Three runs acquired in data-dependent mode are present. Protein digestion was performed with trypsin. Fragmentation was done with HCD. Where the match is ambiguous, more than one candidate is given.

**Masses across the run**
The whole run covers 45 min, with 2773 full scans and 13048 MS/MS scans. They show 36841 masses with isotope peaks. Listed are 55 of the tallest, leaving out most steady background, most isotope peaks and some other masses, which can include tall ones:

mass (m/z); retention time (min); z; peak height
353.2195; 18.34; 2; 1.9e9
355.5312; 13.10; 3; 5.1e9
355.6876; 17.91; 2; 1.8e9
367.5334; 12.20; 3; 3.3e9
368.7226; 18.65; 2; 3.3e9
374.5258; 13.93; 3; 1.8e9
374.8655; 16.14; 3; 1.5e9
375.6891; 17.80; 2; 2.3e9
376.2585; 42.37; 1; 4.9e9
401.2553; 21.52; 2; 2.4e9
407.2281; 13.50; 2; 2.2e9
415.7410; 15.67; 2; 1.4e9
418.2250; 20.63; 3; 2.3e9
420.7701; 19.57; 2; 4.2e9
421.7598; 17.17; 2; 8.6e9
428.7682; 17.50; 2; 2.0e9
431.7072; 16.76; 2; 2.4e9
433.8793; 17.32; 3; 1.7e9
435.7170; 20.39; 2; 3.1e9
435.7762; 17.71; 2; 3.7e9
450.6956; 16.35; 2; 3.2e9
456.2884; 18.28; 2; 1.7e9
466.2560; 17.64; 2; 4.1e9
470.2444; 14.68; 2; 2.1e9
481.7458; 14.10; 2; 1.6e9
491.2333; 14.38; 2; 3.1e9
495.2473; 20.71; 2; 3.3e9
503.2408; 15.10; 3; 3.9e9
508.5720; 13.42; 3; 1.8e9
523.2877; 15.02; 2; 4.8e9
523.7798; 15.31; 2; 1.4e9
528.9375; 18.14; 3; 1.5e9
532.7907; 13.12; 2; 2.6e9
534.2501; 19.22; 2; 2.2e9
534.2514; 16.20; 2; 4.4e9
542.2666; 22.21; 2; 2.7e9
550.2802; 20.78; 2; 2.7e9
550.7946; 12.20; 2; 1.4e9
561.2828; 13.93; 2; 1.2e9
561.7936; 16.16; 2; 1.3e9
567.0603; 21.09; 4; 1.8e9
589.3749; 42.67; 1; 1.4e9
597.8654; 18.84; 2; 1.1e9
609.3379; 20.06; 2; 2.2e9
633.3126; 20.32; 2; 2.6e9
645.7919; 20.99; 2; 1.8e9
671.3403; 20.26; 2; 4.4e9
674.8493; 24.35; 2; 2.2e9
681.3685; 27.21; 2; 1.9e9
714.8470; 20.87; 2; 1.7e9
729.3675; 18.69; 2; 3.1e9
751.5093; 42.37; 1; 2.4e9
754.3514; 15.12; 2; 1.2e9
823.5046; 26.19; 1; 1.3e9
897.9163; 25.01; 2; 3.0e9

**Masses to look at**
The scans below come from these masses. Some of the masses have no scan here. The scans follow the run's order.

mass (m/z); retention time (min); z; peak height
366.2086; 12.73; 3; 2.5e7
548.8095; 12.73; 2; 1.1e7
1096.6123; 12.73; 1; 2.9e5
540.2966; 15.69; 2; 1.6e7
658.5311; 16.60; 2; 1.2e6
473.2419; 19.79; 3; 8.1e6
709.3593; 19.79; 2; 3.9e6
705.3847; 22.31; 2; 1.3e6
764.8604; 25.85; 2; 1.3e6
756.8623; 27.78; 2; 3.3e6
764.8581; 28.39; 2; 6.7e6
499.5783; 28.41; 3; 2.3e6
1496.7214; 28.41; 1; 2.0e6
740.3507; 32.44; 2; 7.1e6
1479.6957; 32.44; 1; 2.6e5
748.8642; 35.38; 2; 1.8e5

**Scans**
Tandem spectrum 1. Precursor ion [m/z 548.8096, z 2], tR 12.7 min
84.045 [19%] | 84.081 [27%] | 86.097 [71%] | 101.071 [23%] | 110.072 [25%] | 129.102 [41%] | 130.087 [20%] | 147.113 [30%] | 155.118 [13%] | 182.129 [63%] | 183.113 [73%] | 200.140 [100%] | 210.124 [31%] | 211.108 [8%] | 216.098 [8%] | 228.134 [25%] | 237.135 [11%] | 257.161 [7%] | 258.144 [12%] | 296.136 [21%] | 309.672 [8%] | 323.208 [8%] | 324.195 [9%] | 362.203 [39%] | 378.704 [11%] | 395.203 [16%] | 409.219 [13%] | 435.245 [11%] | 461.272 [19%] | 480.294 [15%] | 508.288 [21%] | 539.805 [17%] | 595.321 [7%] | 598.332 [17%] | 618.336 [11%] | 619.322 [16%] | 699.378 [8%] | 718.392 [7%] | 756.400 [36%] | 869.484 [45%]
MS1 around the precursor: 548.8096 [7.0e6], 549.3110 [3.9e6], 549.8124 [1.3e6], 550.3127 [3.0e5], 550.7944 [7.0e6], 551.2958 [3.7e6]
Fragment annotation:
- immonium Q-NH3, 84.05
- immonium K-NH3, 84.08
- immonium L/I, 86.10
- a1+, 101.07
- immonium H, 110.07
- y1-H2O+, 129.10
- y1-NH3+, 130.09
- y1+, 147.11
- a2+, 200.14
- b2-H2O+, 210.12
- b2-NH3+, 211.11
- int SQ, 216.10
- b2+, 228.13
- int HV, 237.14
- y2-H2O+, 257.16
- y2-NH3+, 258.14
- int GTH, 296.14
- b6-H2O++, 309.67
- b3-H2O+, 323.21
- b3-NH3+, 324.20
- y3+, 362.20
- y7++, 378.70
- int GTHV, 395.20
- int LGTH, 409.22
- y8++, 435.25
- y4+, 461.27
- precursor-H2O++, 539.81
- y5+, 598.33
- b6-H2O+, 618.34
- b6-NH3+, 619.32
- y6+, 699.38
- b7-NH3+, 718.39
- y7+, 756.40
- y8+, 869.48
Shortlist:
* QVLGTHVSQK, probability 0.99

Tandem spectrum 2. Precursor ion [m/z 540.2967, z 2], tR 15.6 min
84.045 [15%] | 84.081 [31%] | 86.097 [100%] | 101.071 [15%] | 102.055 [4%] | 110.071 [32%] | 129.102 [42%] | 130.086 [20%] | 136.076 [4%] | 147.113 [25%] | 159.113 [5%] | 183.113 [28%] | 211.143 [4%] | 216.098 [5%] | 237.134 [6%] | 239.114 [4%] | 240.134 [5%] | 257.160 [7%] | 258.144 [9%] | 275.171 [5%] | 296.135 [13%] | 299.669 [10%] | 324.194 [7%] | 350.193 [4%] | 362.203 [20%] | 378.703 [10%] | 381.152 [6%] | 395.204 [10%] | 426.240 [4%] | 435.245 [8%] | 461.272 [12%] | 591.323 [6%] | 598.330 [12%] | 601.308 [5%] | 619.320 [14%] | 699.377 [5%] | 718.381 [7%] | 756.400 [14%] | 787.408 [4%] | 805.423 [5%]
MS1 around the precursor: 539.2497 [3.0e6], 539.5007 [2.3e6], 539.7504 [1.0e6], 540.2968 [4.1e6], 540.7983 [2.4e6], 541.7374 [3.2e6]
Relative to scan 1, the neutral mass is about 17.03 Da lighter. Shared peaks include scan 1's y1+, y3+, y4+, y5+, y6+, y7+, y7++ and y8++.
Fragment annotation:
- a1+, 84.05
- immonium K-NH3, 84.08
- immonium L/I, 86.10
- immonium Q, 101.07
- immonium H, 110.07
- y1-H2O+, 129.10
- y1-NH3+, 130.09
- y1+, 147.11
- a2+, 183.11
- int SQ, 216.10
- int HV, 237.13
- int TH, 239.11
- y2-H2O+, 257.16
- y2-NH3+, 258.14
- y2+, 275.17
- int GTH, 296.14
- y5++, 299.67
- b3+, 324.19
- y6++, 350.19
- y3+, 362.20
- y7++, 378.70
- int GTHV, 395.20
- y8-H2O++, 426.24
- y8++, 435.25
- y4+, 461.27
- a6+, 591.32
- y5+, 598.33
- b6-H2O+, 601.31
- b6+, 619.32
- y6+, 699.38
- b7+, 718.38
- y7+, 756.40
- b8-H2O+, 787.41
- b8+, 805.42
Shortlist:
* [Gln->pyro-Glu]-QVLGTHVSQK, probability 0.99

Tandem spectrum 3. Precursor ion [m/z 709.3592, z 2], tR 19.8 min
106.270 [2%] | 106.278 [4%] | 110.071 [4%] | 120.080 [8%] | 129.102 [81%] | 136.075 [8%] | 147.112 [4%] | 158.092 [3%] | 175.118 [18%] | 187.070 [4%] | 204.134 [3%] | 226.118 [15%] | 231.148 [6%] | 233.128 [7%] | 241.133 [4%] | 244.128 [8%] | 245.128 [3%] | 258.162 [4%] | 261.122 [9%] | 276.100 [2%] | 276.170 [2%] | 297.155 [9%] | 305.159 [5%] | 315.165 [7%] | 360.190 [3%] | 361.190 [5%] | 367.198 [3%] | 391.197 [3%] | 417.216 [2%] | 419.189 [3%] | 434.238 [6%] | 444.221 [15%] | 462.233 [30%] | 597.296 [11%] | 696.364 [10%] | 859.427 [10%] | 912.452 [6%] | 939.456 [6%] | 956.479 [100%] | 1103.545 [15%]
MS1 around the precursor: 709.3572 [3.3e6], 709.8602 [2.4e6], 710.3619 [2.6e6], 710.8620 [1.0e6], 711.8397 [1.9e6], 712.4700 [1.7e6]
Fragment annotation:
- immonium F, 120.08
- immonium Y, 136.08
- y1-NH3+, 158.09
- y1+, 175.12
- b2+, 187.07
- int PY-CO, 233.13
- int DK, 244.13
- int FP, 245.13
- int PY, 261.12
- int KF, 276.17
- b3-H2O+, 297.16
- b3+, 315.17
- int PYV, 360.19
- int DKF, 391.20
- a4+, 434.24
- b4-H2O+, 444.22
- b4+, 462.23
- y5+, 597.30
- y6+, 696.36
- y7+, 859.43
- y8-NH3+, 939.46
- y8+, 956.48
- y9+, 1103.55
Shortlist:
* ADKFPYVGTTYR, probability 0.45
* KDAFPYVGTTYR, probability 0.40
The fragments do not clearly separate these candidates.

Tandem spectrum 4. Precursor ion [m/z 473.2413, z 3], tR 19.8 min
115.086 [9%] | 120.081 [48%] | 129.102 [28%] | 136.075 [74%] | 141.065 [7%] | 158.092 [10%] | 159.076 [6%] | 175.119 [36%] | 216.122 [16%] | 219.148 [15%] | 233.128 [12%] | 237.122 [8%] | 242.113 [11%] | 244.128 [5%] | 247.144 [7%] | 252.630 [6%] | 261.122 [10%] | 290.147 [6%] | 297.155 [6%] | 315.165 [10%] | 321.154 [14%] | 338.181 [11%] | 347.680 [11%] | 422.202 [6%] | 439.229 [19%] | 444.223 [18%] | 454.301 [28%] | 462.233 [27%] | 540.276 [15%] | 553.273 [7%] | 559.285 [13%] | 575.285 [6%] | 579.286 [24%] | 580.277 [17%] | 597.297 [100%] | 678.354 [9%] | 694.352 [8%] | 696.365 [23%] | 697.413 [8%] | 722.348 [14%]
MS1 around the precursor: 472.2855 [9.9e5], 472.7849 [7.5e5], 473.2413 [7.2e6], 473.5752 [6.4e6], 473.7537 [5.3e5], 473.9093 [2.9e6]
Fragment annotation:
- immonium F, 120.08
- immonium Y, 136.08
- int GT-H2O, 141.07
- y1-NH3+, 158.09
- int GT, 159.08
- y1+, 175.12
- int PY-CO, 233.13
- b2+, 244.13
- int PY, 261.12
- y5-H2O++, 290.15
- b3-H2O+, 297.16
- b3+, 315.17
- y2-NH3+, 321.15
- y2+, 338.18
- y3-NH3+, 422.20
- y3+, 439.23
- b4-H2O+, 444.22
- b4+, 462.23
- y4+, 540.28
- b5+, 559.29
- y5-H2O+, 579.29
- y5+, 597.30
- y6-H2O+, 678.35
- a6+, 694.35
- y6+, 696.37
- b6+, 722.35
Shortlist:
* KDAFPYVGTTYR, probability 0.90
* ADKFPYVGTTYR, probability 0.05
The fragments do not clearly separate these candidates.

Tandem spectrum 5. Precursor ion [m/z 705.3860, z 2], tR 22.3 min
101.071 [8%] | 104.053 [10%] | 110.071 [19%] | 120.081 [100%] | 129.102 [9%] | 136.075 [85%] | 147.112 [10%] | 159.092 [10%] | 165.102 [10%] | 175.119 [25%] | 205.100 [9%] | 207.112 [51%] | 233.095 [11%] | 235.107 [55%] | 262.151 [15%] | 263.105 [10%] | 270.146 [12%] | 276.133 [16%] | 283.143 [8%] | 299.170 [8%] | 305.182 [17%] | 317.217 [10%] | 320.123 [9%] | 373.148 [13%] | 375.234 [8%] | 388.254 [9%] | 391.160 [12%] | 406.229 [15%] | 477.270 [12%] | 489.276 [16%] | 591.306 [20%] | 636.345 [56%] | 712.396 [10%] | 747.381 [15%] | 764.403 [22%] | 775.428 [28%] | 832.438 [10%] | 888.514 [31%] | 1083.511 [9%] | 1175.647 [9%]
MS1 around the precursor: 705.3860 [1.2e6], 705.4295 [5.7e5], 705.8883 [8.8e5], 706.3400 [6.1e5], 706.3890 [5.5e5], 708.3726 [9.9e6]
Fragment annotation:
- y1-H2O+, 129.10
- immonium Y, 136.08
- y1+, 147.11
- a2+, 207.11
- b2+, 235.11
- int ALN, 299.17
- y3+, 305.18
- b4-H2O+, 391.16
- y4+, 406.23
- y5+, 477.27
- y6+, 591.31
- y8+, 775.43
- y9+, 888.51
Shortlist:
* YASSILALNATTGK, probability 0.99

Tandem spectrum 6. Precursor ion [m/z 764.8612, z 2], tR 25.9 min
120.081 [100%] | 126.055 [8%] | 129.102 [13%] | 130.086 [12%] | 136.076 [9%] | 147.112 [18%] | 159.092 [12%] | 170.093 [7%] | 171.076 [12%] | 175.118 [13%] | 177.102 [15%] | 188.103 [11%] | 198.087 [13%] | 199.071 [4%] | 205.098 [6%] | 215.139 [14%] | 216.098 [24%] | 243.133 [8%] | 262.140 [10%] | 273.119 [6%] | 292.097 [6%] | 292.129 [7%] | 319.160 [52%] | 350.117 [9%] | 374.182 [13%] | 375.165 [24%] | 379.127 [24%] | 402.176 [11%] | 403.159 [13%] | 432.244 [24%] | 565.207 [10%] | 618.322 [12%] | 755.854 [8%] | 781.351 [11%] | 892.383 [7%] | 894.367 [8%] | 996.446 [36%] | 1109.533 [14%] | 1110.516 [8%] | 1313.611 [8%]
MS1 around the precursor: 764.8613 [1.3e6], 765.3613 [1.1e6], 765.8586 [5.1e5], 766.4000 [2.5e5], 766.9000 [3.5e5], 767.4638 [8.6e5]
Fragment annotation:
- immonium F, 120.08
- y1-H2O+, 129.10
- y1-NH3+, 130.09
- y1+, 147.11
- immonium W, 159.09
- int GF-CO, 177.10
- a2+, 188.10
- b2-H2O+, 198.09
- b2-NH3+, 199.07
- int GF, 205.10
- b2+, 216.10
- y2+, 262.14
- b3+, 273.12
- int QM[Dioxidation], 292.10
- int SGF, 292.13
- y3+, 319.16
- int M[Dioxidation]W, 350.12
- int SQM[Dioxidation], 379.13
- b4-H2O+, 402.18
- b4-NH3+, 403.16
- y4+, 432.24
- int SQM[Dioxidation]W, 565.21
- y5+, 618.32
- precursor-H2O++, 755.85
- y6+, 781.35
- y7-NH3+, 892.38
- b8-NH3+, 894.37
- y8+, 996.45
- y9+, 1109.53
- y11+, 1313.61
Shortlist:
* QSGFLSQM[Dioxidation]WIGDK, probability 0.90

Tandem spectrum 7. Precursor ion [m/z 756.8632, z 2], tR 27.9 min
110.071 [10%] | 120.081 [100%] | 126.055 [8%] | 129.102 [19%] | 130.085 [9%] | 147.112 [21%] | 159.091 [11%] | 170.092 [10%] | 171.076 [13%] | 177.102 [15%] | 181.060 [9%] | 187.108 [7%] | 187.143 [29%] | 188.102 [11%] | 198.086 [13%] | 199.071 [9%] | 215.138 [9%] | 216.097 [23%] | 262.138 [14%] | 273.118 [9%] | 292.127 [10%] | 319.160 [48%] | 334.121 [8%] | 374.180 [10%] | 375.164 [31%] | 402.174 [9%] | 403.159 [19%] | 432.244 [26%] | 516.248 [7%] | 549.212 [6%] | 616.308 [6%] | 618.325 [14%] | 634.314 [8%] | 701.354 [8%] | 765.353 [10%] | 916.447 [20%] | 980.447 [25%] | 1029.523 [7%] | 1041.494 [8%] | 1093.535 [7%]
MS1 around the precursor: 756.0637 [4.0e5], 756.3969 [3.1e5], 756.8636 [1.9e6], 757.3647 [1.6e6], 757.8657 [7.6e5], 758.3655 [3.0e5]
Compared with scan 6, this peptide measures about 16.00 Da lighter. The peaks in common include scan 6's b2+, b3+, y1+, y2+, y3+, y4+ and y5+. Shifted by that mass: scan 6's y6+ to 765.35, y8+ to 980.45, y9+ to 1093.54.
Fragment annotation:
- immonium F, 120.08
- y1-H2O+, 129.10
- y1-NH3+, 130.09
- y1+, 147.11
- immonium W, 159.09
- a2+, 188.10
- b2-H2O+, 198.09
- b2-NH3+, 199.07
- b2+, 216.10
- y2+, 262.14
- b3+, 273.12
- int SGF, 292.13
- y3+, 319.16
- int M[Oxidation]W, 334.12
- y6-H2O++, 374.18
- b4-H2O+, 402.17
- b4-NH3+, 403.16
- y4+, 432.24
- b5-NH3+, 516.25
- int SQM[Oxidation]W, 549.21
- y5+, 618.33
- y6-CH4SO+, 701.35
- y6+, 765.35
- y8-CH4SO+, 916.45
- y8+, 980.45
- y9+, 1093.54
Shortlist:
* QSGFLSQM[Oxidation]WIGDK, probability 0.99

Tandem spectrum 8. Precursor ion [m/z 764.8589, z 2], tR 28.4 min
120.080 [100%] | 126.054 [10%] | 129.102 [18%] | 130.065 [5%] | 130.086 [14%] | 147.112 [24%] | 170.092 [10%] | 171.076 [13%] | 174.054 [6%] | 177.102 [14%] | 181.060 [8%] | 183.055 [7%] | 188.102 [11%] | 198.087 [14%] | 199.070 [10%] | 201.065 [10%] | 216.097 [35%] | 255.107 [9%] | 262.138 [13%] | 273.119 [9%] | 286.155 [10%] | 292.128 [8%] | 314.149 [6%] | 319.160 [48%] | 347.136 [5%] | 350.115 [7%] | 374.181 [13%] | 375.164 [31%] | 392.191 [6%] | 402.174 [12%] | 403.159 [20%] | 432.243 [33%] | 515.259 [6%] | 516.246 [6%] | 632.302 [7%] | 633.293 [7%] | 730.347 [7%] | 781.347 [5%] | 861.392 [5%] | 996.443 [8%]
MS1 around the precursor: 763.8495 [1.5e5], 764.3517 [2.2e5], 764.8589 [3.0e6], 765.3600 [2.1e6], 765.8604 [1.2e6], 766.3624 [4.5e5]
Same precursor as scan 6, but 3 min later. A modification may sit on another residue here, which would move the fragments between the two sites. Recurring here: scan 6's b2+, b3+, y1+, y2+, y3+, y4+, y6+ and y8+.
Fragment annotation:
- immonium F, 120.08
- y1-H2O+, 129.10
- y1-NH3+, 130.09
- y1+, 147.11
- a2+, 188.10
- b2-H2O+, 198.09
- b2-NH3+, 199.07
- b2+, 216.10
- b3-H2O+, 255.11
- y2+, 262.14
- b3+, 273.12
- int SGF, 292.13
- y3+, 319.16
- int SQM, 347.14
- int MW[Dioxidation], 350.12
- b4-H2O+, 402.17
- b4-NH3+, 403.16
- y4+, 432.24
- b5-H2O+, 515.26
- b5-NH3+, 516.25
- y5-H2O+, 632.30
- b7-H2O+, 730.35
- y6+, 781.35
- b8-H2O+, 861.39
- y8+, 996.44
Shortlist:
* QSGFLSQMW[Dioxidation]IGDK, probability 0.80
* QSGFLSQM[Dioxidation]WIGDK, probability 0.05
The peaks do not settle the modification site.

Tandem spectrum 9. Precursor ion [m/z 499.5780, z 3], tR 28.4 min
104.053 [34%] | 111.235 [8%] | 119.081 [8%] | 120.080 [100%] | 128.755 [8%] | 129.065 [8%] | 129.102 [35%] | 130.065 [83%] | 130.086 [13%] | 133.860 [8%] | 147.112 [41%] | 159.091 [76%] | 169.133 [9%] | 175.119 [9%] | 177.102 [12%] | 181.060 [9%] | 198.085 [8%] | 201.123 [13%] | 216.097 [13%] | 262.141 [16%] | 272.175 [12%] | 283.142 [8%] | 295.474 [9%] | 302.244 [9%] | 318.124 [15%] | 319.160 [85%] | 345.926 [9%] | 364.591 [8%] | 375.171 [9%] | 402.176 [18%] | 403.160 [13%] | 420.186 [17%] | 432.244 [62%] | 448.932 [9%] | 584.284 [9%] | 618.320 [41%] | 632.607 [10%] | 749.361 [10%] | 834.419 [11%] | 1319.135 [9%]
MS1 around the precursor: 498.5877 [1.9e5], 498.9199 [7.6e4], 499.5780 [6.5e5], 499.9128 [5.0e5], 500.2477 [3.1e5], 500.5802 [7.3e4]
Against scan 7, the neutral mass is about 16.00 Da lighter. The peaks in common include scan 7's b2+, y1+, y2+, y3+, y4+ and y5+. Shifted by that mass: scan 7's y6+ to 749.36.
Fragment annotation:
- immonium M, 104.05
- immonium F, 120.08
- y1-H2O+, 129.10
- y1-NH3+, 130.09
- y1+, 147.11
- immonium W, 159.09
- b2-H2O+, 198.09
- int LS, 201.12
- b2+, 216.10
- y2+, 262.14
- int MW, 318.12
- y3+, 319.16
- b4-H2O+, 402.18
- b4-NH3+, 403.16
- b4+, 420.19
- y4+, 432.24
- y5+, 618.32
- y6+, 749.36
Shortlist:
* QSGFLSQMWIGDK, probability 0.99

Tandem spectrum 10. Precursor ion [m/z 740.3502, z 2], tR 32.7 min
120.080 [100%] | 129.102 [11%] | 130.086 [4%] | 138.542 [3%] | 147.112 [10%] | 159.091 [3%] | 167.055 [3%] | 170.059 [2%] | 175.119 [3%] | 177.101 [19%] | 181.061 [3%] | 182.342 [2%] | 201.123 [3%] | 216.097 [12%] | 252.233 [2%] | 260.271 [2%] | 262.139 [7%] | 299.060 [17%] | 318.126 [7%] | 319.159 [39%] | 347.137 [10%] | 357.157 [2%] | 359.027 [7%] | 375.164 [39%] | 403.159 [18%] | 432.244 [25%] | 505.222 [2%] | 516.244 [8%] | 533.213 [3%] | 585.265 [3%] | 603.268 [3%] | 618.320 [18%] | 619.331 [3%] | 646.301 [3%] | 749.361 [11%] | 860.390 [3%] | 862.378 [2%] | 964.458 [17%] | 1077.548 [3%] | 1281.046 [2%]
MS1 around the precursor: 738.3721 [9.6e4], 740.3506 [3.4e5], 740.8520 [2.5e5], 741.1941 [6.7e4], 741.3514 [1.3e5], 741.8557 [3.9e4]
Against scan 9, this peptide measures about 17.03 Da lighter. Shared peaks include that scan's y1+, y2+, y3+, y4+, y5+ and y6+. Moved by the same mass: that scan's b4+ to 403.16.
Fragment annotation:
- immonium F, 120.08
- y1-H2O+, 129.10
- y1-NH3+, 130.09
- y1+, 147.11
- immonium W, 159.09
- b2-H2O+, 181.06
- int LS, 201.12
- int SQ, 216.10
- y2+, 262.14
- int MW, 318.13
- y3+, 319.16
- int SQM, 347.14
- a4+, 375.16
- b4+, 403.16
- y4+, 432.24
- b5+, 516.24
- int SQMW, 533.21
- b6-H2O+, 585.27
- b6+, 603.27
- y5+, 618.32
- y6+, 749.36
- y7-NH3+, 860.39
- b8+, 862.38
- y8+, 964.46
- y9+, 1077.55
Shortlist:
* [Gln->pyro-Glu]-QSGFLSQMWIGDK, probability 0.99

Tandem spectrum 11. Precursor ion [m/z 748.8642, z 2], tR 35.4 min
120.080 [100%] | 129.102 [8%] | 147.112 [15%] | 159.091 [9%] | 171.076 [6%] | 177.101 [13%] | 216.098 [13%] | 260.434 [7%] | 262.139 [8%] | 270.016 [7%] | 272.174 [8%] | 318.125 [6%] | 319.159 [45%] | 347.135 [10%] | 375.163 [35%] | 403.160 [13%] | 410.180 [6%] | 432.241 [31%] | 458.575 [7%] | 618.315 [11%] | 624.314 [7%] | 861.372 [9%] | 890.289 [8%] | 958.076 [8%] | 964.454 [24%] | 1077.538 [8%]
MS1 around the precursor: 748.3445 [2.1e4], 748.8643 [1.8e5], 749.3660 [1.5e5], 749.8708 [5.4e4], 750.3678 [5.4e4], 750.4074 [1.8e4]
Same neutral mass as scan 9, at another charge, but 7 min later. Recurring here: scan 9's b2+, y1+, y2+, y3+, y4+ and y5+.
Fragment annotation:
- immonium F, 120.08
- y1-H2O+, 129.10
- y1+, 147.11
- immonium W, 159.09
- b2+, 216.10
- y2+, 262.14
- int MW, 318.13
- y3+, 319.16
- int SQM, 347.14
- b4-NH3+, 403.16
- y4+, 432.24
- y5+, 618.32
- b8-H2O+, 861.37
- y8+, 964.45
- y9+, 1077.54
Shortlist:
* QSGFLSQMWIGDK, probability 0.99

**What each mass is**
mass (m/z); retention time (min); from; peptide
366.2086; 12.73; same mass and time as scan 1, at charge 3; QVLGTHVSQK
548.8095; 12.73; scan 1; QVLGTHVSQK
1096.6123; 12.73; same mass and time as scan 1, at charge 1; QVLGTHVSQK
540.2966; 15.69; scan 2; [Gln->pyro-Glu]-QVLGTHVSQK
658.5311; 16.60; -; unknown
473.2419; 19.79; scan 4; KDAFPYVGTTYR
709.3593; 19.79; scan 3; ADKFPYVGTTYR (only a guess)
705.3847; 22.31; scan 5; YASSILALNATTGK
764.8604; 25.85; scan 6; QSGFLSQM[Dioxidation]WIGDK
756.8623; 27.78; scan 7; QSGFLSQM[Oxidation]WIGDK
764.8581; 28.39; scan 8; QSGFLSQMW[Dioxidation]IGDK (site uncertain)
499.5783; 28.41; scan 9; QSGFLSQMWIGDK
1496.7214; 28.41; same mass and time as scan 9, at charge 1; QSGFLSQMWIGDK
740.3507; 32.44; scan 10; [Gln->pyro-Glu]-QSGFLSQMWIGDK
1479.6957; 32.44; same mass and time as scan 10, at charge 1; [Gln->pyro-Glu]-QSGFLSQMWIGDK
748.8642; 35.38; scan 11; QSGFLSQMWIGDK